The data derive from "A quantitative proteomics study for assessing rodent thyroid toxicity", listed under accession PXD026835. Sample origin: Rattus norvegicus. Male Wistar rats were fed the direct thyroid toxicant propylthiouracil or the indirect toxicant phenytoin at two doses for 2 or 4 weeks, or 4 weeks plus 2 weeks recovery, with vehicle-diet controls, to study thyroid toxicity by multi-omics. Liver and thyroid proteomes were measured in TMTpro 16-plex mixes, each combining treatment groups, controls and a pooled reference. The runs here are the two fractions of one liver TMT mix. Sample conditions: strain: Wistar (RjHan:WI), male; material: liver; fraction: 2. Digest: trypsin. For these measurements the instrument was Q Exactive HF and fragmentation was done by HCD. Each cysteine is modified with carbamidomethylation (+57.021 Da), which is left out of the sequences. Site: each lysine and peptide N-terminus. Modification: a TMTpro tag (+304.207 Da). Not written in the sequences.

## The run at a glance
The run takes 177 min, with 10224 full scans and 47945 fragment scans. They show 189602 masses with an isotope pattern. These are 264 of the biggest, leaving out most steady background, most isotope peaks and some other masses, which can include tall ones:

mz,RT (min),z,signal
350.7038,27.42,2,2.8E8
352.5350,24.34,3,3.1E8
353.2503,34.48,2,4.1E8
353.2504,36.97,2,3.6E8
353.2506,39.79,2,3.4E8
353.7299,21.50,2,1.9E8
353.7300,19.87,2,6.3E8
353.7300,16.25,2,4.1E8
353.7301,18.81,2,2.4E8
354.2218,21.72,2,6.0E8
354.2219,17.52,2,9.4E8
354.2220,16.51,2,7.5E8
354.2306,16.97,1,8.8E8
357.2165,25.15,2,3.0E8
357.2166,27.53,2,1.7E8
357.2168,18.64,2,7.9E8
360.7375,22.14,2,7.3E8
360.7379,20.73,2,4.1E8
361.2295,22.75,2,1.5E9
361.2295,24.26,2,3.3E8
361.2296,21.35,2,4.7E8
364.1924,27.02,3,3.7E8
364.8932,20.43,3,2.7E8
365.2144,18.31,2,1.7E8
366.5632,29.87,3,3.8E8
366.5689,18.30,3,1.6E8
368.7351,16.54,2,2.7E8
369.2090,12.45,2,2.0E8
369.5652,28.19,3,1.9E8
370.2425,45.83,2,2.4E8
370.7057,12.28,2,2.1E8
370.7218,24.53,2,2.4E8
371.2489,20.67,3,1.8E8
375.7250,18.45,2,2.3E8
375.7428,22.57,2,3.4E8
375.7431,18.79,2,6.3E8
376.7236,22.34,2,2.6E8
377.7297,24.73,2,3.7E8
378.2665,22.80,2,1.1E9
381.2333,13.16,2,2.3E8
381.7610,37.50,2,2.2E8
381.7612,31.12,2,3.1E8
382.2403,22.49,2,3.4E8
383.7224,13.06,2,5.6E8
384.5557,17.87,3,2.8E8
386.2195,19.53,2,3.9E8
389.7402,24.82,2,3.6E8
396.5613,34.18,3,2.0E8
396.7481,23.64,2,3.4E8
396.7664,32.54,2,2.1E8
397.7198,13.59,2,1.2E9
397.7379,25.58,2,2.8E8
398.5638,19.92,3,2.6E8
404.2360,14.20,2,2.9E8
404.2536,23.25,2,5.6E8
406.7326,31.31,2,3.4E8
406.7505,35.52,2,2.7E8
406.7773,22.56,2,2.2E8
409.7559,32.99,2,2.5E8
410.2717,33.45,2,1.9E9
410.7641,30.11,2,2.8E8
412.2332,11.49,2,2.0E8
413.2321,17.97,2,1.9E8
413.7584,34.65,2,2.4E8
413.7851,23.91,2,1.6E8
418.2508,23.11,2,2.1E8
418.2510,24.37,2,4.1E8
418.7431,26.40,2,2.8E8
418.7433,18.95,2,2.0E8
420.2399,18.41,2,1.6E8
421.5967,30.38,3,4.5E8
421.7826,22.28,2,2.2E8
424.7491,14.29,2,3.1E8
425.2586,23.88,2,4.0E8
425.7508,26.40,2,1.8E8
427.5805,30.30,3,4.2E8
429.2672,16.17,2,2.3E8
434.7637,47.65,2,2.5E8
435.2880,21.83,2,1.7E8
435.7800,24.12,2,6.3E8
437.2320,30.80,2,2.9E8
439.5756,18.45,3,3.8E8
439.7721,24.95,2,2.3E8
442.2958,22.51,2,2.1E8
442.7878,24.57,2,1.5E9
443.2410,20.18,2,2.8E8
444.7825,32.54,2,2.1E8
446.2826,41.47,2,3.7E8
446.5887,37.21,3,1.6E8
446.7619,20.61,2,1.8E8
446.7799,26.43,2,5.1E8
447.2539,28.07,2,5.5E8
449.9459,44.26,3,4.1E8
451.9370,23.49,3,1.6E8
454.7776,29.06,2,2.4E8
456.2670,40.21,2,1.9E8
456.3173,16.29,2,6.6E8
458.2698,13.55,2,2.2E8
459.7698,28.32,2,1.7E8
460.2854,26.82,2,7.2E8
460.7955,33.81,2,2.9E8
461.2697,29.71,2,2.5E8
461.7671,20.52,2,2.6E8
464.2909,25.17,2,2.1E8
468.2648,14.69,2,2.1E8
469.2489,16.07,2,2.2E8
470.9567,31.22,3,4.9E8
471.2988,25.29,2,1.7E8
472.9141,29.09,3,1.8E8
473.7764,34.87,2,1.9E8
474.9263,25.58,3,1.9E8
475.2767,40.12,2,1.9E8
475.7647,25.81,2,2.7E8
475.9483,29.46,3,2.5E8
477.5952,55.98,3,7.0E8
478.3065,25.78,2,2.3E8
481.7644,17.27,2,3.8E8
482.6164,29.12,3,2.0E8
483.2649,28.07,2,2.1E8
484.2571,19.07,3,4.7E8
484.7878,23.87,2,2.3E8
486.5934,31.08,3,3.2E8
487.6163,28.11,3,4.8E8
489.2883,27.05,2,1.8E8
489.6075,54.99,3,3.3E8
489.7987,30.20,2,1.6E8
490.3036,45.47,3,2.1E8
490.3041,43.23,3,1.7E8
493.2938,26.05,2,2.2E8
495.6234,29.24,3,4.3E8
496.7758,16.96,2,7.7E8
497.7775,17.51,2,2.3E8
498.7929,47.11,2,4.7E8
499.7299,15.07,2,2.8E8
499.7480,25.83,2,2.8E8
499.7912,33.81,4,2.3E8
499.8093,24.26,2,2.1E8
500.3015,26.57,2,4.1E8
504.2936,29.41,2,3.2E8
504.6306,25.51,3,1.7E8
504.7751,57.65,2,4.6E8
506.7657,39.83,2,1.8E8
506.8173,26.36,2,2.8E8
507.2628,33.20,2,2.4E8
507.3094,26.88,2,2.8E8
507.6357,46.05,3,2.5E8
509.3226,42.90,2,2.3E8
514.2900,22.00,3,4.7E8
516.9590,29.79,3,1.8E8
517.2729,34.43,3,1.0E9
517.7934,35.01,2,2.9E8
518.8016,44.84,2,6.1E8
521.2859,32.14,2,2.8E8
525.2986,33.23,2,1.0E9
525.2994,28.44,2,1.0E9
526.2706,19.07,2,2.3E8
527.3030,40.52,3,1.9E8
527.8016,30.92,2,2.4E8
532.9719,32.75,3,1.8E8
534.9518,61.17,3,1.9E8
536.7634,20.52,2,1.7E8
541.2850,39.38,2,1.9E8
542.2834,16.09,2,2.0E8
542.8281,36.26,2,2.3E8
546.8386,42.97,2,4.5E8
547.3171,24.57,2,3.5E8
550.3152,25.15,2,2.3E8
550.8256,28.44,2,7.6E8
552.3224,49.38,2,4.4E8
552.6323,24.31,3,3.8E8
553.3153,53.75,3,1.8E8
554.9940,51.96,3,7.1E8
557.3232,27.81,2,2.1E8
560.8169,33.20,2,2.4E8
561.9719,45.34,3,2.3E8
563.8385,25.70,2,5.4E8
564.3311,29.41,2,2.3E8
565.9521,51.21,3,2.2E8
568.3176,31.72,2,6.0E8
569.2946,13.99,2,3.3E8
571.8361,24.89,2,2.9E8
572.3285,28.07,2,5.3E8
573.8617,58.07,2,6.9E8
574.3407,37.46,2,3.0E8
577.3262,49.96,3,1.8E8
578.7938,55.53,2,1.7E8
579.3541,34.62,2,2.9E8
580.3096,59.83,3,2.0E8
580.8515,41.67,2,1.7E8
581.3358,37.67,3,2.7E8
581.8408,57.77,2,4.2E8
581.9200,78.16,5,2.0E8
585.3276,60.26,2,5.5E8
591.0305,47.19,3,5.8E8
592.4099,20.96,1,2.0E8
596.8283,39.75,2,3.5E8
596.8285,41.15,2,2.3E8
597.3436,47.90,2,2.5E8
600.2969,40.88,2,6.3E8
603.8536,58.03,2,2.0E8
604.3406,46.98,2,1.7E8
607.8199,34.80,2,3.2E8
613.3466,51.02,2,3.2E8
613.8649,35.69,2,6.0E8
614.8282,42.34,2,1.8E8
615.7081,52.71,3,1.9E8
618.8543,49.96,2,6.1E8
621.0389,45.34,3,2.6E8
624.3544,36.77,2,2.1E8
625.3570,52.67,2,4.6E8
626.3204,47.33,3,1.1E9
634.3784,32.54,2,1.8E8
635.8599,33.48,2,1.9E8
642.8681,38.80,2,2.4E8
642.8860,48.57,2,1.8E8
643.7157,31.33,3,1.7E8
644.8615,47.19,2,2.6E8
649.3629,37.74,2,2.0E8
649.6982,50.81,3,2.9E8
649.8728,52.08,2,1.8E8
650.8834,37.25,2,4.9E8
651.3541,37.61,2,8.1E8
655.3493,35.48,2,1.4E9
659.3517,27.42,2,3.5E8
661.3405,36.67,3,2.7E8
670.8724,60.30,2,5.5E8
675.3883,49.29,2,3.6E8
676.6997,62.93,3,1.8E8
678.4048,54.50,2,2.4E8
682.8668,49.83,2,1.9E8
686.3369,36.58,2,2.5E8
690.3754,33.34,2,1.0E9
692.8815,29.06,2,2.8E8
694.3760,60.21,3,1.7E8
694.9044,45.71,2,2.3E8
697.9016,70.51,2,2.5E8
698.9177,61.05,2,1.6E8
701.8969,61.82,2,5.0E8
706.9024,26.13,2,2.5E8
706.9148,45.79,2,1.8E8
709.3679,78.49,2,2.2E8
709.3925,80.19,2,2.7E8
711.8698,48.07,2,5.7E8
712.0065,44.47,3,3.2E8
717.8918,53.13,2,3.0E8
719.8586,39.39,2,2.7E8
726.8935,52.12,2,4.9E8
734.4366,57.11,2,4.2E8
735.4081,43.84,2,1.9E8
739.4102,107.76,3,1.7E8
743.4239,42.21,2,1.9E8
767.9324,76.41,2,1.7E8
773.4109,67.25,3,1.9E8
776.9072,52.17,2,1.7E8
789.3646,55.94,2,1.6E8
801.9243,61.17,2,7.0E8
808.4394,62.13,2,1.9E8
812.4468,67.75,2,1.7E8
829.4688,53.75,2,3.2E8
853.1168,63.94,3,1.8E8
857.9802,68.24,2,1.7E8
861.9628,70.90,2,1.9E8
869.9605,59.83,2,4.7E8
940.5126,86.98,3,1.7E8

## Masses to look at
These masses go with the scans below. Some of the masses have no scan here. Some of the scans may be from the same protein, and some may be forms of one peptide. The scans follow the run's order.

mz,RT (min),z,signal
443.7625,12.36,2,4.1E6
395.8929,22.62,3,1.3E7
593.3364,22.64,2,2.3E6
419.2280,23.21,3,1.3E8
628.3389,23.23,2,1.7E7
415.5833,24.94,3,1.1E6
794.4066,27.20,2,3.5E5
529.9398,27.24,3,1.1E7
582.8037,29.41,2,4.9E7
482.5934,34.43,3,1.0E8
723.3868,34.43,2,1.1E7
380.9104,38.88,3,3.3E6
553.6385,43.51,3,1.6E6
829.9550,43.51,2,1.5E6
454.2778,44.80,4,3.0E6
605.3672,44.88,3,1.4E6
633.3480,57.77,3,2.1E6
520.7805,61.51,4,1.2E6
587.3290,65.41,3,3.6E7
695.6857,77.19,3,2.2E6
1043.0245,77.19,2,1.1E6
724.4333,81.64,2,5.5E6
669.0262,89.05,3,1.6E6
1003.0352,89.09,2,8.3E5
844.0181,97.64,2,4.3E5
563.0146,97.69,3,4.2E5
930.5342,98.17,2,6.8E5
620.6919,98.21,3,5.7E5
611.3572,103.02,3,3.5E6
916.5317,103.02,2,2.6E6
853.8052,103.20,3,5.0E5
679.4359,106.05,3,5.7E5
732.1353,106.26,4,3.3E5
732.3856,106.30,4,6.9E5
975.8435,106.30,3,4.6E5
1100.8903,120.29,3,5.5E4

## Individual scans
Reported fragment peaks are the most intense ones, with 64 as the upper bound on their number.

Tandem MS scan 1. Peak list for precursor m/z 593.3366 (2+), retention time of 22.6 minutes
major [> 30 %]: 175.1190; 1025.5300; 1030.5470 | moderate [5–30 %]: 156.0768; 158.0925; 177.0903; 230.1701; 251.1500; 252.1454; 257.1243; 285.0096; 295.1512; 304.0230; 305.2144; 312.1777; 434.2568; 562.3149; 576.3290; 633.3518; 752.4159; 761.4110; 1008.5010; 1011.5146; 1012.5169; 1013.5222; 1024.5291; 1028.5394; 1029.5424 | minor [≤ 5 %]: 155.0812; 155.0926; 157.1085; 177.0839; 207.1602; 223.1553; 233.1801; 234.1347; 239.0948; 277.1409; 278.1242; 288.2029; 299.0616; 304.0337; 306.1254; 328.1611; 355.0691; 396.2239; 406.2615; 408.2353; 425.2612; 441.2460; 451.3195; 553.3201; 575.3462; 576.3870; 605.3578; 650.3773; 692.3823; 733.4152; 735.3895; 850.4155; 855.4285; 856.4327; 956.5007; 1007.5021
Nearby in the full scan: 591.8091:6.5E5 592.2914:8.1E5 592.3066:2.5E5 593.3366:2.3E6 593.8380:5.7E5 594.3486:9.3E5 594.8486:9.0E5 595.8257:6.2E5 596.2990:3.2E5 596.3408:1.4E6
First choice: EAGAQLHR
Conf.: 99%
Other contenders: none found
Protein: RCG35090 (Pipox, A6HGZ4)
Peak assignments:
  175.1190 y1
  312.1777 y2
  425.2612 y3
  553.3201 y4
  752.4159 y7
  434.2568 b1
  562.3149 b3
  633.3518 b4
  761.4110 b5
  157.1085 y1-H2O
  158.0925 y1-NH3
  295.1512 y2-NH3
  408.2353 y3-NH3
  735.3895 y7-NH3
  406.2615 a1
  605.3578 a4
  733.4152 a5
  257.1243 int(GAQ)
  328.1611 int(AGAQ)
  305.2144 cleaved tag

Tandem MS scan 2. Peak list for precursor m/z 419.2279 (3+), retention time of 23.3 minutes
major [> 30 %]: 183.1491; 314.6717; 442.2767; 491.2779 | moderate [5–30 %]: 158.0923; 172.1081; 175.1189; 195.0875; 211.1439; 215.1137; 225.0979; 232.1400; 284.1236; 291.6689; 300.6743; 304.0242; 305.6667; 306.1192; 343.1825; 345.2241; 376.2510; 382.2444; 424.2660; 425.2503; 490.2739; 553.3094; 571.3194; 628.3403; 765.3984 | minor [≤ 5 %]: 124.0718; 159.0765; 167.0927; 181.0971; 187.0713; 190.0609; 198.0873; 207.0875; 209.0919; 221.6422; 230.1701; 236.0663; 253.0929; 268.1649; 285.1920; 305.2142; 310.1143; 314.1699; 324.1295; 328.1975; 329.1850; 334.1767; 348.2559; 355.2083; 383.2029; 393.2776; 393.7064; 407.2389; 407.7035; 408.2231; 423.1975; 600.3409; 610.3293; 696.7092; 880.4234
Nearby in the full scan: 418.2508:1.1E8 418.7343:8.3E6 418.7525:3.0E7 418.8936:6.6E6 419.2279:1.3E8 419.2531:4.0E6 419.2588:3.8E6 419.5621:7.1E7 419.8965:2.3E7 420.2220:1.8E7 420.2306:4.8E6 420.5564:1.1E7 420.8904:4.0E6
First choice: ADHGEPIGR
Conf.: 99%
Other contenders: none found
Protein: Heat shock protein HSP 90-beta (Hsp90ab1, P34058)
Peak assignments:
  175.1189 y1
  232.1400 y2
  345.2241 y3
  442.2767 y4
  221.6422 y4++
  571.3194 y5
  765.3984 y7
  383.2029 y7++
  880.4234 y8
  376.2510 b1
  491.2779 b2
  628.3403 b3
  314.6717 b3++
  343.1825 b4++
  407.7035 b5++
  158.0923 y1-NH3
  215.1137 y2-NH3
  328.1975 y3-NH3
  424.2660 y4-H2O
  425.2503 y4-NH3
  553.3094 y5-H2O
  610.3293 b3-H2O
  305.6667 b3-H2O++
  334.1767 b4-H2O++
  348.2559 a1
  600.3409 a3
  159.0765 int(GE-CO)
  167.0927 int(HG-CO)
  183.1491 int(PI-CO)
  187.0713 int(GE)
  195.0875 int(HG)
  211.1439 int(PI)
  225.0979 int(DH-CO)
  253.0929 int(DH)
  268.1649 int(PIG)
  284.1236 int(GEP)
  306.1192 int(HGE-H2O)
  310.1143 int(DHG)
  324.1295 int(HGE)
  305.2142 cleaved tag

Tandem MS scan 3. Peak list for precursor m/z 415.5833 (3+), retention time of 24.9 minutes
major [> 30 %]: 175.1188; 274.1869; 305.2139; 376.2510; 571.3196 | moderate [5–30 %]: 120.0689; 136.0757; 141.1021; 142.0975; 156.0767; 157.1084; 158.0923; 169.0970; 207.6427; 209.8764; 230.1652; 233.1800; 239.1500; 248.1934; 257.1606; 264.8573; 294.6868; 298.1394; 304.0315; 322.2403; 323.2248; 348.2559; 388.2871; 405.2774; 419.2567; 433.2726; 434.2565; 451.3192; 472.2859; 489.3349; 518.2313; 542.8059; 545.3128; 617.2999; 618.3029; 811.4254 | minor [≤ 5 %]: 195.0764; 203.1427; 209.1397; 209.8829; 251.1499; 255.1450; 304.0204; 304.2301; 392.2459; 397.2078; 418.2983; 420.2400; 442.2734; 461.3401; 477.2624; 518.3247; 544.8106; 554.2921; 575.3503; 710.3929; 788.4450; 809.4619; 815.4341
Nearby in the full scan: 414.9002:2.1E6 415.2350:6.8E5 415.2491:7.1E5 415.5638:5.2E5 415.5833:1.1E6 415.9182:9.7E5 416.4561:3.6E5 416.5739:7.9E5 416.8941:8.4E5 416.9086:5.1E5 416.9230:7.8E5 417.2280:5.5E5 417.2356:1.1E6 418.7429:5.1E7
First choice: NVRPAEVR
Conf.: 98%
Other contenders: none found
Protein: Nuclear pore membrane glycoprotein 210 (Nup210, P11654)
Peak assignments:
  175.1188 y1
  274.1869 y2
  571.3196 y5
  419.2567 b1
  518.3247 b2
  157.1084 y1-H2O
  158.0923 y1-NH3
  257.1606 y2-NH3
  554.2921 y5-NH3
  710.3929 y6-NH3
  809.4619 y7-NH3
  298.1394 int(PAE)
  397.2078 int(PAEV)
  305.2139 cleaved tag

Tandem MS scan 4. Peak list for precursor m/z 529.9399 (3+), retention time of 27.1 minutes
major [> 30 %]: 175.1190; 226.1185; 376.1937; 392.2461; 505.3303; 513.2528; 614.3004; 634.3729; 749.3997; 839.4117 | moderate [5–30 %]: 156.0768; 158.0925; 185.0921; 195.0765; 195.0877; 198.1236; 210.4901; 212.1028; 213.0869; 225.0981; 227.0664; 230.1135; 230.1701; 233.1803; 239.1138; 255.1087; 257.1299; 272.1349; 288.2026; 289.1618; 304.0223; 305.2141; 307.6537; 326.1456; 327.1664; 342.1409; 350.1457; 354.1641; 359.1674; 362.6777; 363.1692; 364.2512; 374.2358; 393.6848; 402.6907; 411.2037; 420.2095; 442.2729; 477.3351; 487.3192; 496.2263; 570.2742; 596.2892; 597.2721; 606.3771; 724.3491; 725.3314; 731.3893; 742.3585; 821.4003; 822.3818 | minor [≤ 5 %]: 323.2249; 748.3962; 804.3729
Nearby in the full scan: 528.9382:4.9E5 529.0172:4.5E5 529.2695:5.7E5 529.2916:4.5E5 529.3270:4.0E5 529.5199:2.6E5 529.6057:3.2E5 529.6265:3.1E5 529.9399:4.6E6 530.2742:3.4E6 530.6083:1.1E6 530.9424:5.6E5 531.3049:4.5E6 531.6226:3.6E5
First choice: SLEDPQTHSNR
Conf.: 99%
Other contenders: none found
Protein: Heat shock protein HSP 90-beta (Hsp90ab1, P34058)
Peak assignments:
  175.1190 y1
  289.1618 y2
  376.1937 y3
  513.2528 y4
  257.1299 y4++
  614.3004 y5
  307.6537 y5++
  742.3585 y6
  839.4117 y7
  420.2095 y7++
  392.2461 b1
  505.3303 b2
  634.3729 b3
  749.3997 b4
  158.0925 y1-NH3
  272.1349 y2-NH3
  359.1674 y3-NH3
  496.2263 y4-NH3
  596.2892 y5-H2O
  597.2721 y5-NH3
  724.3491 y6-H2O
  725.3314 y6-NH3
  362.6777 y6-H2O++
  363.1692 y6-NH3++
  821.4003 y7-H2O
  822.3818 y7-NH3
  411.2037 y7-H2O++
  487.3192 b2-H2O
  731.3893 b4-H2O
  364.2512 a1
  477.3351 a2
  606.3771 a3
  185.0921 int(DP-CO)
  198.1236 int(PQ-CO)
  212.1028 int(QT-H2O)
  213.0869 int(DP)
  225.0981 int(HS)
  226.1185 int(PQ)
  230.1135 int(QT)
  239.1138 int(TH)
  326.1456 int(THS)
  327.1664 int(PQT)
  305.2141 cleaved tag

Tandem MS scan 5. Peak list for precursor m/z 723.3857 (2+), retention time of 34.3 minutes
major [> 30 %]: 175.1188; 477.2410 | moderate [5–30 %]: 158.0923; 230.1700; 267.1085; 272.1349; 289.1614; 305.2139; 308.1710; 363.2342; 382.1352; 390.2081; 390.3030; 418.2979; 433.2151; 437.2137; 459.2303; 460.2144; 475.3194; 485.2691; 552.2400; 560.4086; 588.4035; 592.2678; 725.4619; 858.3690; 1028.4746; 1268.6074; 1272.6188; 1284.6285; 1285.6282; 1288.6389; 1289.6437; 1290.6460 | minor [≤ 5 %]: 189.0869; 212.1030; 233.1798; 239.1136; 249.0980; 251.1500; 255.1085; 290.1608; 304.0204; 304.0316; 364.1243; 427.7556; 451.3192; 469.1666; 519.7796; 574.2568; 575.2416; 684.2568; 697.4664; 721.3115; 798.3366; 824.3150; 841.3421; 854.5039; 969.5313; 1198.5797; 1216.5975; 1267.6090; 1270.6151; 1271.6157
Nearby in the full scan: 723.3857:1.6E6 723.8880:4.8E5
First choice: LGIHEDSTNR
Conf.: 99%
Other contenders: none found
Protein: Heat shock protein HSP 90-beta (Hsp90ab1, P34058)
Peak assignments:
  175.1188 y1
  289.1614 y2
  390.2081 y3
  477.2410 y4
  592.2678 y5
  721.3115 y6
  858.3690 y7
  1028.4746 y9
  418.2979 b1
  475.3194 b2
  588.4035 b3
  725.4619 b4
  854.5039 b5
  427.7556 b5++
  969.5313 b6
  485.2691 b6++
  158.0923 y1-NH3
  272.1349 y2-NH3
  459.2303 y4-H2O
  460.2144 y4-NH3
  574.2568 y5-H2O
  575.2416 y5-NH3
  841.3421 y7-NH3
  519.7796 b7-H2O++
  390.3030 a1
  560.4086 a3
  697.4664 a4
  189.0869 int(ST)
  239.1136 int(HE-CO)
  249.0980 int(HE-H2O)
  251.1500 int(IH)
  267.1085 int(HE)
  308.1710 int(GIH)
  364.1243 int(HED-H2O)
  382.1352 int(HED)
  437.2137 int(GIHE)
  469.1666 int(HEDS)
  305.2139 cleaved tag

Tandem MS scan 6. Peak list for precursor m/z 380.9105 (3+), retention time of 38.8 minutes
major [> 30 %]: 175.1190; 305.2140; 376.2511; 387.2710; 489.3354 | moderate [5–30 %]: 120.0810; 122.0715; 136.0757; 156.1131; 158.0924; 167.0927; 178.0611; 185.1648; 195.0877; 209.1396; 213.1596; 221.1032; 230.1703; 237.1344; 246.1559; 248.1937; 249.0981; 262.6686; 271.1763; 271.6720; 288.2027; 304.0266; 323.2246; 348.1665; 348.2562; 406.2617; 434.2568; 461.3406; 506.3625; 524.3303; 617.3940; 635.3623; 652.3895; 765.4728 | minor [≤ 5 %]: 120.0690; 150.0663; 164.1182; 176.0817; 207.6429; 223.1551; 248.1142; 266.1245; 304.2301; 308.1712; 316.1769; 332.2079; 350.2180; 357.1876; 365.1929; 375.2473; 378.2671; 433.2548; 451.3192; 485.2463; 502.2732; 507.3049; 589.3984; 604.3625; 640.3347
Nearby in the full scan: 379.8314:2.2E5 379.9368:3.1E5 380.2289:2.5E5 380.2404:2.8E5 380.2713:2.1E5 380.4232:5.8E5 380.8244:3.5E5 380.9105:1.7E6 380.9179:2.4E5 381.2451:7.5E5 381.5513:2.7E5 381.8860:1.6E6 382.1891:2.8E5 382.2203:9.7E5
First choice: ALQHVIR
Conf.: 99%
Other contenders: none found
Protein: RCG35090 (Pipox, A6HGZ4)
Peak assignments:
  175.1190 y1
  288.2027 y2
  387.2710 y3
  524.3303 y4
  262.6686 y4++
  652.3895 y5
  765.4728 y6
  376.2511 b1
  489.3354 b2
  617.3940 b3
  158.0924 y1-NH3
  271.1763 y2-NH3
  507.3049 y4-NH3
  635.3623 y5-NH3
  348.2562 a1
  461.3406 a2
  589.3984 a3
  185.1648 int(VI-CO)
  209.1396 int(HV-CO)
  213.1596 int(VI)
  237.1344 int(HV)
  266.1245 int(QH)
  350.2180 int(HVI)
  365.1929 int(QHV)
  305.2140 cleaved tag

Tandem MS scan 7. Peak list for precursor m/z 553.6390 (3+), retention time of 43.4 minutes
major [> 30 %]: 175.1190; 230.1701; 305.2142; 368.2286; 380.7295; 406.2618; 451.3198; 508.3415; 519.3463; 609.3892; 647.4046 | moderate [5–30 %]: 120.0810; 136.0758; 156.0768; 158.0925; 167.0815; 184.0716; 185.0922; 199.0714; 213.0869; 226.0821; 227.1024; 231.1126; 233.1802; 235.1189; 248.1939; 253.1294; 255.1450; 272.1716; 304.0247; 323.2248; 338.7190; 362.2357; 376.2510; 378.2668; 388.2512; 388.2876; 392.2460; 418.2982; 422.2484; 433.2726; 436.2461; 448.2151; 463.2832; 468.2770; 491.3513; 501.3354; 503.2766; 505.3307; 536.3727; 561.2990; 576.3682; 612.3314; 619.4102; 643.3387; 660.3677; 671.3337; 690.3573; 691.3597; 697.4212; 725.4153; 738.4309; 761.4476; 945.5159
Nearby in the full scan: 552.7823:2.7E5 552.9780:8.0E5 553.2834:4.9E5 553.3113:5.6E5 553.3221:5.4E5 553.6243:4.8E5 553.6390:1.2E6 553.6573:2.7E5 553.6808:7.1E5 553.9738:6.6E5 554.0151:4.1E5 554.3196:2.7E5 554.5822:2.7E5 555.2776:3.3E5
First choice: TLQNCETGK
Conf.: 99%
Other contenders: none found
Protein: ADP-ribose glycohydrolase MACROD1 (Macrod1, Q8K4G6)
Peak assignments:
  451.3198 y1
  508.3415 y2
  609.3892 y3
  738.4309 y4
  406.2618 b1
  519.3463 b2
  647.4046 b3
  761.4476 b4
  501.3354 b2-H2O
  378.2668 a1
  491.3513 a2
  619.4102 a3
  305.2142 cleaved tag

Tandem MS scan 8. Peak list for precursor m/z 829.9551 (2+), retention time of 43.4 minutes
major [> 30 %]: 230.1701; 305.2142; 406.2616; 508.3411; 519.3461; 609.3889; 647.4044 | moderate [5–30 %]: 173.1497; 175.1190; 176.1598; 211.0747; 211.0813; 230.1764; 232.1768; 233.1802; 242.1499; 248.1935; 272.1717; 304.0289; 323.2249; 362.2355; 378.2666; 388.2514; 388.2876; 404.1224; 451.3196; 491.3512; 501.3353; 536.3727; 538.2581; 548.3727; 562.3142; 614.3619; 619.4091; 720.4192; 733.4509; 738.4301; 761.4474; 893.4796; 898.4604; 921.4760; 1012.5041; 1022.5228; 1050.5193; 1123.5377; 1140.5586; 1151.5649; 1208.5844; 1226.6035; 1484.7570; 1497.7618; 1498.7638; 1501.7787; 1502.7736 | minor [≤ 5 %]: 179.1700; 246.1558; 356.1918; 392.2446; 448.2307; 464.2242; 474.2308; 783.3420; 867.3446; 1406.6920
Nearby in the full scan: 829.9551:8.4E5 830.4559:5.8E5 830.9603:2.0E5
Same neutral mass as scan 7, in a different charge state and at about the same time. Shared peaks include that scan's b1, b2, b3, b4, y1, y2, y3 and y4.
First choice: TLQNCETGK
Conf.: 99%
Other contenders: none found
Protein: ADP-ribose glycohydrolase MACROD1 (Macrod1, Q8K4G6)
Peak assignments:
  451.3196 y1
  508.3411 y2
  609.3889 y3
  738.4301 y4
  898.4604 y5
  1012.5041 y6
  1140.5586 y7
  406.2616 b1
  519.3461 b2
  647.4044 b3
  761.4474 b4
  921.4760 b5
  1050.5193 b6
  1151.5649 b7
  1208.5844 b8
  720.4192 y4-H2O
  1123.5377 y7-NH3
  501.3353 b2-H2O
  378.2666 a1
  491.3512 a2
  619.4091 a3
  733.4509 a4
  893.4796 a5
  1022.5228 a6
  242.1499 int(LQ)
  356.1918 int(LQN)
  404.1224 int(NCE)
  305.2142 cleaved tag

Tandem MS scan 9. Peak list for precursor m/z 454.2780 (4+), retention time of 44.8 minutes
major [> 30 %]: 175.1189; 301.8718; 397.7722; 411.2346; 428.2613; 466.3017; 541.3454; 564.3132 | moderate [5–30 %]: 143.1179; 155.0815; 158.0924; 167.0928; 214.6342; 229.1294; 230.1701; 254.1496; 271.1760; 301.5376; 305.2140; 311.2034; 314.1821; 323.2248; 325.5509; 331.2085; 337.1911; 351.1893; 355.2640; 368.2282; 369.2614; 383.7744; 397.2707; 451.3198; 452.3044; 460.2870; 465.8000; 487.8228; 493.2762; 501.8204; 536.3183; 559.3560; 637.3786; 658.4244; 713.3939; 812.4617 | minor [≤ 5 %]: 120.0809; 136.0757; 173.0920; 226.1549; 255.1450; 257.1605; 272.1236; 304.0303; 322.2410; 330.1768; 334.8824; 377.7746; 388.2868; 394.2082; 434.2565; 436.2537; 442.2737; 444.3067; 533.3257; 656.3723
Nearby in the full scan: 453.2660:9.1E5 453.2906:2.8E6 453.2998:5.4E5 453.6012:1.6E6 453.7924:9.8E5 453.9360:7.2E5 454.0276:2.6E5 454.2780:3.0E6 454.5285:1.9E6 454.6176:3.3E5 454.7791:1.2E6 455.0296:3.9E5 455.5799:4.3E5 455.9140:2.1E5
First choice: KGHAVGDIPGVR
Conf.: 99%
Other contenders: none found
Protein: Small ribosomal subunit protein uS12 (Rps23, P62268)
Peak assignments:
  175.1189 y1
  331.2085 y3
  428.2613 y4
  214.6342 y4++
  541.3454 y5
  271.1760 y5++
  656.3723 y6
  713.3939 y7
  812.4617 y8
  369.2614 b1++
  397.7722 b2++
  466.3017 b3++
  311.2034 b3+++
  501.8204 b4++
  334.8824 b4+++
  637.3786 b7++
  158.0924 y1-NH3
  257.1605 y2-NH3
  314.1821 y3-NH3
  411.2346 y4-NH3
  155.0815 int(PG)
  254.1496 int(PGV)
  272.1236 int(VGD)
  305.2140 cleaved tag
Likely co-fragmented peptide: MGAHVVLTAR (3+, m/z 453.60): y4 460.2870, b2 493.2762, y5 559.3560, b3 564.3132, y6 658.4244

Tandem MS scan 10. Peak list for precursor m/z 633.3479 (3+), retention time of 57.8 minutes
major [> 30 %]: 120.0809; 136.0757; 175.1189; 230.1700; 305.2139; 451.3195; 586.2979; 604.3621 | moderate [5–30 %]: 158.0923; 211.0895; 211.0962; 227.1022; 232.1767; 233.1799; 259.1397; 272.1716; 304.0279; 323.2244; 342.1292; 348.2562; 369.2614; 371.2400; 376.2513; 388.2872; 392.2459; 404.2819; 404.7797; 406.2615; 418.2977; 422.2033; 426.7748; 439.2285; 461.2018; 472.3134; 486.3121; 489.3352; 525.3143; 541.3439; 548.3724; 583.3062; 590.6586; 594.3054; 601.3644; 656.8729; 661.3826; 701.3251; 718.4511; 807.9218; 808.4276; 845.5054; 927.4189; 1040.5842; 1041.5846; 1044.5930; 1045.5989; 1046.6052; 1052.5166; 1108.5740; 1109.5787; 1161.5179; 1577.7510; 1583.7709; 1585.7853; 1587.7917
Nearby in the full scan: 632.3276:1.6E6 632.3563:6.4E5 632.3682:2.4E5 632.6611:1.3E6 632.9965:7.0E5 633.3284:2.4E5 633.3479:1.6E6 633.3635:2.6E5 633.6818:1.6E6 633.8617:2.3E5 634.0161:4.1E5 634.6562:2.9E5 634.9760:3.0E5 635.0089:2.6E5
First choice: KAYPEDFYTR
Conf.: 99%
Other contenders: none found
Protein: RCG35090 (Pipox, A6HGZ4)
Peak assignments:
  175.1189 y1
  439.2285 y3
  586.2979 y4
  701.3251 y5
  927.4189 y7
  1161.5179 y9
  369.2614 b1++
  404.7797 b2++
  486.3121 b3++
  656.8729 b6++
  158.0923 y1-NH3
  259.1397 y2-NH3
  422.2033 y3-NH3
  342.1292 int(PED)
  461.2018 int(AYPE)
  120.0809 immonium F
  136.0757 immonium Y
  305.2139 cleaved tag

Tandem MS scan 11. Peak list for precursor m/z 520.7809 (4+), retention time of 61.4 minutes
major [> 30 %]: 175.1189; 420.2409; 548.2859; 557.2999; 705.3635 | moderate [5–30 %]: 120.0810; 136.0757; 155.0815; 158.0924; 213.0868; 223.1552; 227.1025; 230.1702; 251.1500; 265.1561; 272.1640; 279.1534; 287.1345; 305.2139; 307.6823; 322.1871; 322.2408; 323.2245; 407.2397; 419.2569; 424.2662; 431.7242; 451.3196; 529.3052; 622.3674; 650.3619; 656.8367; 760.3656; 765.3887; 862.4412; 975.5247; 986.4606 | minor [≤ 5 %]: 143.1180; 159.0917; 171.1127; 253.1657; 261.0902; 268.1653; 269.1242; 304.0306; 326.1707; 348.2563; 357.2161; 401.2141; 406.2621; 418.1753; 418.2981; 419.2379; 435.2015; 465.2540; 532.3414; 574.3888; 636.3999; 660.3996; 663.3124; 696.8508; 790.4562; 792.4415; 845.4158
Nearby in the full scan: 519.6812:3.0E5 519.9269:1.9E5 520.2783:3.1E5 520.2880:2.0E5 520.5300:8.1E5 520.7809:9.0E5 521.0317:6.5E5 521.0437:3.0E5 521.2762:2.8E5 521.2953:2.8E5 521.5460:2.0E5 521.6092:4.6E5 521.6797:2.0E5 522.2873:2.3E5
First choice: DHLPGLRPEPDIMER isolated at M+1
Conf.: 99%
Other contenders: none found
Protein: RCG35090 (Pipox, A6HGZ4)
Peak assignments:
  175.1189 y1
  435.2015 y3
  548.2859 y4
  663.3124 y5
  760.3656 y6
  986.4606 y8
  656.8367 y11++
  705.3635 y12++
  420.2409 b1
  557.2999 b2
  279.1534 b2++
  158.0924 y1-NH3
  287.1345 y2-NH3
  418.1753 y3-NH3
  696.8508 y12-NH3++
  529.3052 a2
  143.1180 int(GL-CO)
  155.0815 int(PG)
  171.1127 int(GL)
  213.0868 int(PD)
  223.1552 int(HL-CO)
  227.1025 int(PE)
  251.1500 int(HL)
  261.0902 int(ME)
  268.1653 int(LPG)
  326.1707 int(PDI)
  424.2662 int(PGLR)
  650.3619 int(PGLRPE)
  305.2139 cleaved tag

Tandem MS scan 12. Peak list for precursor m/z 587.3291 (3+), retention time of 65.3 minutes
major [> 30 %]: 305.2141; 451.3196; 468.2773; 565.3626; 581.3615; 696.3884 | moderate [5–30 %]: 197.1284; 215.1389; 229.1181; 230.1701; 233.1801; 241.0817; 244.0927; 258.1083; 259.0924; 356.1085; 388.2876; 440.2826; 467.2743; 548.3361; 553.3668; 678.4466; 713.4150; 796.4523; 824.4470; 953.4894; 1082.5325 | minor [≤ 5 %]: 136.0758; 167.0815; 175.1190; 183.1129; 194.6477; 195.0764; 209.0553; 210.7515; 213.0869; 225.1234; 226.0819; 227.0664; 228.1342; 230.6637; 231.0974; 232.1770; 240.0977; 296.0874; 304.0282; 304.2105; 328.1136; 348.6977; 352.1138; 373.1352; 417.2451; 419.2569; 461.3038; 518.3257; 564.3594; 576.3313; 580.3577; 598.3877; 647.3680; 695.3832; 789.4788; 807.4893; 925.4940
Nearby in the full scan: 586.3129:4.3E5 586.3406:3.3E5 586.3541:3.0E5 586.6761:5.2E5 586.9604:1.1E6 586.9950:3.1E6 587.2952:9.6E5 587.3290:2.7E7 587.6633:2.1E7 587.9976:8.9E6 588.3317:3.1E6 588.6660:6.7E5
First choice: YIDQEELNK
Conf.: 99%
Other contenders: none found
Protein: Heat shock protein HSP 90-beta (Hsp90ab1, P34058) (or a close relative)
Peak assignments:
  451.3196 y1
  565.3626 y2
  678.4466 y3
  807.4893 y4
  468.2773 b1
  581.3615 b2
  696.3884 b3
  824.4470 b4
  953.4894 b5
  1082.5325 b6
  548.3361 y2-NH3
  789.4788 y4-H2O
  440.2826 a1
  553.3668 a2
  796.4523 a4
  925.4940 a5
  228.1342 int(LN)
  229.1181 int(ID)
  231.0974 int(EE-CO)
  240.0977 int(QE-H2O)
  241.0817 int(EE-H2O)
  244.0927 int(DQ)
  258.1083 int(QE)
  259.0924 int(EE)
  373.1352 int(DQE)
  136.0758 immonium Y
  305.2141 cleaved tag

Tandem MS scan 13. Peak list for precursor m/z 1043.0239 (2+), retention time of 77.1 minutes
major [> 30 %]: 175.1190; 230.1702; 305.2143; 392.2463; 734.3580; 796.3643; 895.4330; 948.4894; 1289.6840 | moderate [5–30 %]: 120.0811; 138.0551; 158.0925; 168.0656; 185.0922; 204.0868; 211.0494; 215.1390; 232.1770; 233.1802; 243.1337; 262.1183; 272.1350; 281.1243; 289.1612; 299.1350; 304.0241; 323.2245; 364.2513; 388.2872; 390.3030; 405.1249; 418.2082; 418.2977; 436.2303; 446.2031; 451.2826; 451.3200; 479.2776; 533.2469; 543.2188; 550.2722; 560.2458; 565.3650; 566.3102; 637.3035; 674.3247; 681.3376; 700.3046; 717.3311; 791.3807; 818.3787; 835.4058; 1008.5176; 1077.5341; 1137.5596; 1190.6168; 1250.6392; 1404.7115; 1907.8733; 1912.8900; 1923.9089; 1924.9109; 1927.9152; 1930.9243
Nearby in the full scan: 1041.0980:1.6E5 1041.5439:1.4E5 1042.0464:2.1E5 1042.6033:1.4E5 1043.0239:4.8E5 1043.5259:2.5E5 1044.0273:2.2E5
First choice: SSSDDVIELTPSNFNR
Conf.: 99%
Other contenders: none found
Protein: Protein disulfide-isomerase A6 (Pdia6, Q63081)
Peak assignments:
  175.1190 y1
  289.1612 y2
  436.2303 y3
  550.2722 y4
  637.3035 y5
  734.3580 y6
  835.4058 y7
  948.4894 y8
  1077.5341 y9
  1190.6168 y10
  1289.6840 y11
  1404.7115 y12
  392.2463 b1
  479.2776 b2
  566.3102 b3
  681.3376 b4
  796.3643 b5
  895.4330 b6
  1008.5176 b7
  1137.5596 b8
  1250.6392 b9
  158.0925 y1-NH3
  272.1350 y2-NH3
  533.2469 y4-NH3
  717.3311 y6-NH3
  818.3787 y7-NH3
  364.2513 a1
  451.2826 a2
  185.0922 int(PS)
  215.1390 int(LT)
  243.1337 int(IE)
  262.1183 int(NF)
  281.1243 int(PSN-H2O)
  299.1350 int(PSN)
  405.1249 int(SSDD)
  446.2031 int(PSNF)
  560.2458 int(PSNFN)
  120.0811 immonium F
  305.2143 cleaved tag

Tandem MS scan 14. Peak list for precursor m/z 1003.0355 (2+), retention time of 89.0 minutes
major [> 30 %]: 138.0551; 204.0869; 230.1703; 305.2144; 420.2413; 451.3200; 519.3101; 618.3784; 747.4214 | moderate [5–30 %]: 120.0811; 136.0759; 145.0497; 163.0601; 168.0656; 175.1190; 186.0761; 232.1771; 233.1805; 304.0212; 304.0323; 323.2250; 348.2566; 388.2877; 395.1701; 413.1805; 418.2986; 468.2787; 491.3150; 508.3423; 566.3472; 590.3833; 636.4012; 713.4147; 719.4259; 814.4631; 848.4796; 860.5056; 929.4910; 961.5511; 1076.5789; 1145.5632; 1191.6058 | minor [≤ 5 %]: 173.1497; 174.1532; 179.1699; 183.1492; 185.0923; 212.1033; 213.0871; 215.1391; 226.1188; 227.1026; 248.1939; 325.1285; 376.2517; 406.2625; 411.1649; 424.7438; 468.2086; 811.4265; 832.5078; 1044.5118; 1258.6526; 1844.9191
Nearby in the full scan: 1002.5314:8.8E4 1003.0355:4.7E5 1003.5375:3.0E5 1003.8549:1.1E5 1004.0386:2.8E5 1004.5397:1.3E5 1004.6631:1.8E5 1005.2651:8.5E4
First choice: DVVELTDDTFDK
Conf.: 99%
Other contenders: none found
Protein: Protein disulfide-isomerase A6 (Pdia6, Q63081)
Peak assignments:
  451.3200 y1
  566.3472 y2
  713.4147 y3
  814.4631 y4
  929.4910 y5
  1044.5118 y6
  1145.5632 y7
  1258.6526 y8
  420.2413 b1
  519.3101 b2
  618.3784 b3
  747.4214 b4
  860.5056 b5
  961.5511 b6
  1076.5789 b7
  1191.6058 b8
  491.3150 a2
  590.3833 a3
  719.4259 a4
  832.5078 a5
  215.1391 int(LT)
  120.0811 immonium F
  305.2144 cleaved tag

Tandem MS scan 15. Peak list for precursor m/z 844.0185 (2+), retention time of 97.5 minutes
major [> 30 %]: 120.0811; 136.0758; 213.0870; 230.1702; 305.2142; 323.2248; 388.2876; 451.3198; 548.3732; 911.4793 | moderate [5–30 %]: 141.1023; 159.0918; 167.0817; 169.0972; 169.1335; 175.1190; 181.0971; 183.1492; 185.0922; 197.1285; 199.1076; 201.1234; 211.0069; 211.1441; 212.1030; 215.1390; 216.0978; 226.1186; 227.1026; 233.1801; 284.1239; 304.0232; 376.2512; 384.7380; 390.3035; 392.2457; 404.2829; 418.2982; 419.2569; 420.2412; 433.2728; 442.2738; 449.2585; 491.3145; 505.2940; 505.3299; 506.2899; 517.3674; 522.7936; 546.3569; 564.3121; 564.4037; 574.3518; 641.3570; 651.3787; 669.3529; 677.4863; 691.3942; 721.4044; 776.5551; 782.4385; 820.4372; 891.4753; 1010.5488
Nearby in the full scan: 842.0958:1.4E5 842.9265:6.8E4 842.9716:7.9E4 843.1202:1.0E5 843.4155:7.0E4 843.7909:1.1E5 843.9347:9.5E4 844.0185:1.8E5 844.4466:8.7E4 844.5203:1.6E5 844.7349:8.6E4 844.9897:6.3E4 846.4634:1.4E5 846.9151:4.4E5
First choice: NSYLEVLLK
Conf.: 99%
Other contenders: none found
Protein: Protein disulfide-isomerase A6 (Pdia6, Q63081)
Peak assignments:
  451.3198 y1
  564.4037 y2
  677.4863 y3
  776.5551 y4
  419.2569 b1
  506.2899 b2
  669.3529 b3
  782.4385 b4
  911.4793 b5
  1010.5488 b6
  641.3570 a3
  136.0758 immonium Y
  305.2142 cleaved tag

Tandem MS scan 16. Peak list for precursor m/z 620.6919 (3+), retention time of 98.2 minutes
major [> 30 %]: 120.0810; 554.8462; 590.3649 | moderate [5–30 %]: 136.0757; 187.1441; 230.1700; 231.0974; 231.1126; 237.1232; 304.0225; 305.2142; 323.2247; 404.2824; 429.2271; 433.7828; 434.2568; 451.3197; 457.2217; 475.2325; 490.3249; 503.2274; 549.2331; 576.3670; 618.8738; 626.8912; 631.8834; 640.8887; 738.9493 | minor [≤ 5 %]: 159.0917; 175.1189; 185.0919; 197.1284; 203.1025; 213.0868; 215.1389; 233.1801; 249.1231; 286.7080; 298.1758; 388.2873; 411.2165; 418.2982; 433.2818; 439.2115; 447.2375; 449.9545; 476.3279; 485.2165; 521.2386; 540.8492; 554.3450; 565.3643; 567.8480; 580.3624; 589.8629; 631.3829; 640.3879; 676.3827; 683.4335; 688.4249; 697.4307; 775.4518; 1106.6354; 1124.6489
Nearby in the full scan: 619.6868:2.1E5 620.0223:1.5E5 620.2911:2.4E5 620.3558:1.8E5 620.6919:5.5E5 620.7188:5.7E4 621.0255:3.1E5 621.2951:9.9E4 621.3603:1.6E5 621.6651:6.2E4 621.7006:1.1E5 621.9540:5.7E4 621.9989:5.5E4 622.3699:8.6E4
First choice: EKLEATITEFA
Conf.: 99%
Other contenders: none found
Protein: Thioredoxin (Txn, P11232)
Peak assignments:
  237.1232 y2
  434.2568 b1
  433.7828 b2++
  490.3249 b3++
  554.8462 b4++
  590.3649 b5++
  640.8887 b6++
  697.4307 b7++
  631.8834 b6-H2O++
  688.4249 b7-H2O++
  738.9493 b8-H2O++
  187.1441 int(TI-CO)
  197.1284 int(TI-H2O)
  203.1025 int(TE-CO)
  213.0868 int(TE-H2O)
  215.1389 int(TI)
  231.0974 int(TE)
  120.0810 immonium F
  305.2142 cleaved tag

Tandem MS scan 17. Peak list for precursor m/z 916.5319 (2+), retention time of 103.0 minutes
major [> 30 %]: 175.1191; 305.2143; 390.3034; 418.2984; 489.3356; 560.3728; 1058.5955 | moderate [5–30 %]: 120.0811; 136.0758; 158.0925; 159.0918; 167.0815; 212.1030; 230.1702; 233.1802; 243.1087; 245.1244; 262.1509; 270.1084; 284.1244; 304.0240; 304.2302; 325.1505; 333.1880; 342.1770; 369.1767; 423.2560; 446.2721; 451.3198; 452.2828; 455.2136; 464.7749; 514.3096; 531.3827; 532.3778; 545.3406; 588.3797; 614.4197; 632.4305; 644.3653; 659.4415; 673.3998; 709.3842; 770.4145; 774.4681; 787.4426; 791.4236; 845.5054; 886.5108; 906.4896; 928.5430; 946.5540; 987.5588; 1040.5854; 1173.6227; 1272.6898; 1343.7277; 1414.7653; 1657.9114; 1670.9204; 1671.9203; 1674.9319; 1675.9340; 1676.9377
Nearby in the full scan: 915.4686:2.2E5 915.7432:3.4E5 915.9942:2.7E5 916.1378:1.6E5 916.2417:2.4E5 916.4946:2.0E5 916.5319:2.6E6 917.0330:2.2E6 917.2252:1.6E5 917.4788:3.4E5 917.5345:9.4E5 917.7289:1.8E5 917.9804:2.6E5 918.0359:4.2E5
First choice: LAAVDATVNQVLASR
Conf.: 99%
Other contenders: none found
Protein: Protein disulfide-isomerase A6 (Pdia6, Q63081)
Peak assignments:
  175.1191 y1
  262.1509 y2
  333.1880 y3
  446.2721 y4
  545.3406 y5
  673.3998 y6
  787.4426 y7
  886.5108 y8
  987.5588 y9
  1058.5955 y10
  1173.6227 y11
  1272.6898 y12
  1343.7277 y13
  1414.7653 y14
  418.2984 b1
  489.3356 b2
  560.3728 b3
  659.4415 b4
  774.4681 b5
  845.5054 b6
  946.5540 b7
  158.0925 y1-NH3
  245.1244 y2-NH3
  770.4145 y7-NH3
  1040.5854 y10-H2O
  928.5430 b7-H2O
  390.3034 a1
  532.3778 a3
  243.1087 int(NQ)
  342.1770 int(VNQ)
  305.2143 cleaved tag

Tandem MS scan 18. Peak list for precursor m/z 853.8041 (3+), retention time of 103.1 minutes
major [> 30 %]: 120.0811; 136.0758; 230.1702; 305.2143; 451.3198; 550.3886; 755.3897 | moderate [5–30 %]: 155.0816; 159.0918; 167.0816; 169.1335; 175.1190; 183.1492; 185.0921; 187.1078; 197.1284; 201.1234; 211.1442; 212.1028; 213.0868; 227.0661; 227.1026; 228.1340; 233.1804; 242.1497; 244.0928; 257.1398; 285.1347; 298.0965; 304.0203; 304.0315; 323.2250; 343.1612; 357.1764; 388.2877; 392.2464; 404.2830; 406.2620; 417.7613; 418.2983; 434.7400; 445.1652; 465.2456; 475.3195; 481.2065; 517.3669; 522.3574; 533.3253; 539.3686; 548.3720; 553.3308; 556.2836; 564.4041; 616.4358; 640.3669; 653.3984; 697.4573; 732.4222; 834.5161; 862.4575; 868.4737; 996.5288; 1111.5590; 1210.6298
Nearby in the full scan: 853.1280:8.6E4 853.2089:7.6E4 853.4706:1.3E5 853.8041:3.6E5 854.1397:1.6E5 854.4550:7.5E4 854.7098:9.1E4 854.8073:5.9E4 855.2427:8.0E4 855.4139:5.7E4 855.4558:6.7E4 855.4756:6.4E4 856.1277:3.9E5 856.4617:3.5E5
First choice: TFSDIQDVQILCHFVK isolated at M+1
Conf.: 99%
Other contenders: none found
Protein: RCG35090 (Pipox, A6HGZ4)
Peak assignments:
  451.3198 y1
  550.3886 y2
  697.4573 y3
  834.5161 y4
  417.7613 y4++
  406.2620 b1
  553.3308 b2
  640.3669 b3
  755.3897 b4
  868.4737 b5
  996.5288 b6
  1111.5590 b7
  1210.6298 b8
  228.1340 int(VQ)
  242.1497 int(IQ)
  244.0928 int(QD)
  257.1398 int(HF-CO)
  285.1347 int(HF)
  298.0965 int(CH)
  343.1612 int(QDV)
  357.1764 int(DIQ)
  445.1652 int(CHF)
  120.0811 immonium F
  305.2143 cleaved tag

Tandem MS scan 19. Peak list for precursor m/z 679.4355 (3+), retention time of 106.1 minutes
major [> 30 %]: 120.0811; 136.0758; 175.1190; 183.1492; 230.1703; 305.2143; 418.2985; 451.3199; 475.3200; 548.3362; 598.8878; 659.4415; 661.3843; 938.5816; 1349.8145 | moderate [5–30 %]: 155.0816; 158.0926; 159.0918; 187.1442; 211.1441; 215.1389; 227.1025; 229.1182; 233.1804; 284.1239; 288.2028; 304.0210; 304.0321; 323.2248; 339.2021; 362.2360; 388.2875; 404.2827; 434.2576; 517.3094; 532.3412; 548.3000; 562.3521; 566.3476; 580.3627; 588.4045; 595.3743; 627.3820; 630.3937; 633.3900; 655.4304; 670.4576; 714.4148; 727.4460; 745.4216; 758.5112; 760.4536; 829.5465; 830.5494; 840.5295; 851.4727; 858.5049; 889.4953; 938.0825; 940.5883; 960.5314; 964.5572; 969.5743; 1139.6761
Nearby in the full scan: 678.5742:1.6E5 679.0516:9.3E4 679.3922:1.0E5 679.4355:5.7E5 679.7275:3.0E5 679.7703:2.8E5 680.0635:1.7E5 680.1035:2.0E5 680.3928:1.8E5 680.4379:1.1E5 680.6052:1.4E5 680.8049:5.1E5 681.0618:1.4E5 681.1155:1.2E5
First choice: ILRPLGIELPLQTLR
Conf.: 99%
Other contenders: none found
Protein: RCG35090 (Pipox, A6HGZ4)
Peak assignments:
  175.1190 y1
  288.2028 y2
  517.3094 y4
  630.3937 y5
  727.4460 y6
  840.5295 y7
  969.5743 y8
  1139.6761 y10
  1349.8145 y12
  418.2985 b1
  598.8878 b8++
  655.4304 b9++
  158.0926 y1-NH3
  670.4576 b3-NH3
  339.2021 int(PLQ)
  305.2143 cleaved tag

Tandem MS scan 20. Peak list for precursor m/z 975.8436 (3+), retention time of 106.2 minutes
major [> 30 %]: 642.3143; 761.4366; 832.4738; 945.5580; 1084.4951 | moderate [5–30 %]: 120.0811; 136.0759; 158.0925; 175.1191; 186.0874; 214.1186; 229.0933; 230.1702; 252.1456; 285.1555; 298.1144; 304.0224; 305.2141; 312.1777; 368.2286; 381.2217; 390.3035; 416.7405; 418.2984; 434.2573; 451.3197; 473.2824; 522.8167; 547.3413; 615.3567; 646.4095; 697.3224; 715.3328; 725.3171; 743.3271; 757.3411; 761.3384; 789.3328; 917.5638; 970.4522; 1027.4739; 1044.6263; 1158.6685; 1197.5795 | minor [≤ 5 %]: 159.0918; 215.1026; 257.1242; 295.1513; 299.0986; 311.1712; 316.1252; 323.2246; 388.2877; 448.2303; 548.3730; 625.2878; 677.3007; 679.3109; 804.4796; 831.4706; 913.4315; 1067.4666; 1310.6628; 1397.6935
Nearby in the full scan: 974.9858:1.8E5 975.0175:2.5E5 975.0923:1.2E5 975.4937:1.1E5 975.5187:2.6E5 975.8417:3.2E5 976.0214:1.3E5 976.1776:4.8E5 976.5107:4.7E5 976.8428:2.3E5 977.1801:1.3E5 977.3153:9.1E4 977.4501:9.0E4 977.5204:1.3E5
First choice: LEVDAIVNAANNSLLGGGGVDGCIHR
Conf.: 99%
Other contenders: none found
Protein: ADP-ribose glycohydrolase MACROD1 (Macrod1, Q8K4G6)
Peak assignments:
  175.1191 y1
  312.1777 y2
  642.3143 y5
  757.3411 y6
  913.4315 y8
  970.4522 y9
  1027.4739 y10
  1084.4951 y11
  1197.5795 y12
  1310.6628 y13
  1397.6935 y14
  418.2984 b1
  547.3413 b2
  646.4095 b3
  761.4366 b4
  832.4738 b5
  945.5580 b6
  1044.6263 b7
  1158.6685 b8
  158.0925 y1-NH3
  295.1513 y2-NH3
  625.2878 y5-NH3
  1067.4666 y11-NH3
  390.3035 a1
  804.4796 a5
  917.5638 a6
  186.0874 int(NA)
  214.1186 int(VN)
  215.1026 int(VD)
  229.0933 int(NN)
  257.1242 int(NAA)
  285.1555 int(VNA)
  298.1144 int(NNS-H2O)
  316.1252 int(NNS)
  305.2141 cleaved tag

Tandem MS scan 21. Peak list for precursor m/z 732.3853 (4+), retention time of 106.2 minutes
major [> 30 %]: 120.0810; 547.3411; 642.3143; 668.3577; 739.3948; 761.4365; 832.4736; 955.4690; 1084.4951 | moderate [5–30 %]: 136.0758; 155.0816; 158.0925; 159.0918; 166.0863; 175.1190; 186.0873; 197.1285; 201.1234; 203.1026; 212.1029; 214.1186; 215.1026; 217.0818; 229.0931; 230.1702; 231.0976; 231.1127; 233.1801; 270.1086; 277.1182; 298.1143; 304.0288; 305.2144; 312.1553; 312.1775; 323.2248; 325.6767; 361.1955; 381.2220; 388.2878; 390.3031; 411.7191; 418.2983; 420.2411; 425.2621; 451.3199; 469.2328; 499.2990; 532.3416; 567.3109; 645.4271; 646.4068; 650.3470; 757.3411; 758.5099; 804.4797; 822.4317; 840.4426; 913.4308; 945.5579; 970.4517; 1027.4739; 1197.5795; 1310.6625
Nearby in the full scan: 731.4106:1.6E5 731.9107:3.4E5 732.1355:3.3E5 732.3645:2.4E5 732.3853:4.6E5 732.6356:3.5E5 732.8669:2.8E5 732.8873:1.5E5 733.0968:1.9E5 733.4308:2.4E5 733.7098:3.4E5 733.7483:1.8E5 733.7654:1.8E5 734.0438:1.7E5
First choice: LEVDAIVNAANNSLLGGGGVDGCIHR isolated at M+1
Conf.: 98%
Other contenders: none found
Protein: ADP-ribose glycohydrolase MACROD1 (Macrod1, Q8K4G6)
Peak assignments:
  175.1190 y1
  312.1775 y2
  425.2621 y3
  642.3143 y5
  757.3411 y6
  913.4308 y8
  970.4517 y9
  1027.4739 y10
  1084.4951 y11
  1197.5795 y12
  1310.6625 y13
  418.2983 b1
  547.3411 b2
  646.4068 b3
  761.4365 b4
  832.4736 b5
  945.5579 b6
  158.0925 y1-NH3
  390.3031 a1
  804.4797 a5
  186.0873 int(NA)
  201.1234 int(SL)
  214.1186 int(VN)
  215.1026 int(VD)
  229.0931 int(NN)
  305.2144 cleaved tag

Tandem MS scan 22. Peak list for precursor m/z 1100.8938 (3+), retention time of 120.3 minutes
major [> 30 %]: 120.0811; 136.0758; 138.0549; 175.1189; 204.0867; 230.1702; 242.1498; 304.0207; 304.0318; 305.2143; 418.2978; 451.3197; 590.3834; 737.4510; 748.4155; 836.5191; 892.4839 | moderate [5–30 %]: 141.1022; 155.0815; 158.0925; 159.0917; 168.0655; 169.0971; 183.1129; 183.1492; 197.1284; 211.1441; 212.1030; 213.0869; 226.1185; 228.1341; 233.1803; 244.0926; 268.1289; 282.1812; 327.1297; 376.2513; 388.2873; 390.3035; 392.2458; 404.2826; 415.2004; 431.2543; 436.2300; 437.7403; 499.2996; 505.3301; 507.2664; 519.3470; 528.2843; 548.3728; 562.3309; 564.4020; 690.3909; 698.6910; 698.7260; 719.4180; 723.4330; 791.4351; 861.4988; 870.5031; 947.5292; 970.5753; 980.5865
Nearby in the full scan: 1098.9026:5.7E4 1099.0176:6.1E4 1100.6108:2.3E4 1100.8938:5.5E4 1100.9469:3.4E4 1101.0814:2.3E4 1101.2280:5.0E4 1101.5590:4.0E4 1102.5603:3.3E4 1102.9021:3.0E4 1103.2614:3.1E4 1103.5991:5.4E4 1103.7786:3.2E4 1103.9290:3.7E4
First choice: ITAFVPNDGCLNFIEENDEVLVAGFGR
Conf.: 90%
Other contenders: none found
Protein: Small ribosomal subunit protein uS12 (Rps23, P62268)
Peak assignments:
  175.1189 y1
  436.2300 y4
  507.2664 y5
  719.4180 y7
  947.5292 y9
  418.2978 b1
  519.3470 b2
  590.3834 b3
  737.4510 b4
  836.5191 b5
  158.0925 y1-NH3
  390.3035 a1
  228.1341 int(VAG)
  327.1297 int(PND)
  120.0811 immonium F
  305.2143 cleaved tag

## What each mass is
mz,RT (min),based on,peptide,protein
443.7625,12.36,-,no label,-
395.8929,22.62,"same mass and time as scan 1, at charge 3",EAGAQLHR,Pipox
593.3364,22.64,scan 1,EAGAQLHR,Pipox
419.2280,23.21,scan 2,ADHGEPIGR,Hsp90ab1
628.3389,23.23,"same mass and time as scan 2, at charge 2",ADHGEPIGR,Hsp90ab1
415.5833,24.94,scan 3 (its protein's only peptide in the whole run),NVRPAEVR,Nup210 (rests on one peptide)
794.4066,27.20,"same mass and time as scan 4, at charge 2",SLEDPQTHSNR,Hsp90ab1
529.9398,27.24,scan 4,SLEDPQTHSNR,Hsp90ab1
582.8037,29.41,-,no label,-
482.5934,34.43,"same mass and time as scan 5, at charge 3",LGIHEDSTNR,Hsp90ab1
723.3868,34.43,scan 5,LGIHEDSTNR,Hsp90ab1
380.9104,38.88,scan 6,ALQHVIR,Pipox
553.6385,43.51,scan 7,TLQNCETGK,Macrod1
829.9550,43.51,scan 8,TLQNCETGK,Macrod1
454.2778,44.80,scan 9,KGHAVGDIPGVR,Rps23
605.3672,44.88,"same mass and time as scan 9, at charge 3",KGHAVGDIPGVR,Rps23
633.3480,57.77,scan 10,KAYPEDFYTR,Pipox
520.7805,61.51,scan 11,DHLPGLRPEPDIMER isolated at M+1,Pipox
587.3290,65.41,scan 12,YIDQEELNK,Hsp90ab1 (or a close relative)
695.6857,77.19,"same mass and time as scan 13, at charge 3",SSSDDVIELTPSNFNR,Pdia6
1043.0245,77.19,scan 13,SSSDDVIELTPSNFNR,Pdia6
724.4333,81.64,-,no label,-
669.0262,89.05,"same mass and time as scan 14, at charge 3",DVVELTDDTFDK,Pdia6
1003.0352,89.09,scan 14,DVVELTDDTFDK,Pdia6
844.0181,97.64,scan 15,NSYLEVLLK,Pdia6
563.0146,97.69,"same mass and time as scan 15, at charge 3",NSYLEVLLK,Pdia6
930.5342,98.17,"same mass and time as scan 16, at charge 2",EKLEATITEFA,Txn
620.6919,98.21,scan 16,EKLEATITEFA,Txn
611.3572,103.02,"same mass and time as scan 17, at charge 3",LAAVDATVNQVLASR,Pdia6
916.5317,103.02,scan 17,LAAVDATVNQVLASR,Pdia6
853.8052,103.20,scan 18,TFSDIQDVQILCHFVK isolated at M+1,Pipox
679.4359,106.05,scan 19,ILRPLGIELPLQTLR,Pipox
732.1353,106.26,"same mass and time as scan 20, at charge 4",LEVDAIVNAANNSLLGGGGVDGCIHR,Macrod1
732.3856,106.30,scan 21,LEVDAIVNAANNSLLGGGGVDGCIHR isolated at M+1,Macrod1
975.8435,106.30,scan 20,LEVDAIVNAANNSLLGGGGVDGCIHR,Macrod1
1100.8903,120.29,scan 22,ITAFVPNDGCLNFIEENDEVLVAGFGR,Rps23

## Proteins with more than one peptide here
- Scans 1, 6, 10, 11, 18 and 19: 6 peptides of RCG35090 (Pipox, A6HGZ4). These scans cover residues 57-66, 81-88, 157-163, 209-223 and 288-318 of its 390 residues.
- Scans 2, 4, 5 and 12: 4 peptides of Heat shock protein HSP 90-beta (Hsp90ab1, P34058). These scans cover residues 169-177, 276-284, 439-448 and 669-679 of its 724 residues. 1 of the peptides could also come from a close relative.
- Scans 7, 8, 20 and 21: 2 peptides of ADP-ribose glycohydrolase MACROD1 (Macrod1, Q8K4G6). These scans cover residues 97-122 and 134-142 of its 258 residues.
- Scans 9 and 22: 2 peptides of Small ribosomal subunit protein uS12 (Rps23, P62268). These scans cover residues 81-119 of its 143 residues.
- Scans 13, 14, 15 and 17: 4 peptides of Protein disulfide-isomerase A6 (Pdia6, Q63081). These scans cover residues 22-37, 161-172, 217-231 and 314-322 of its 440 residues.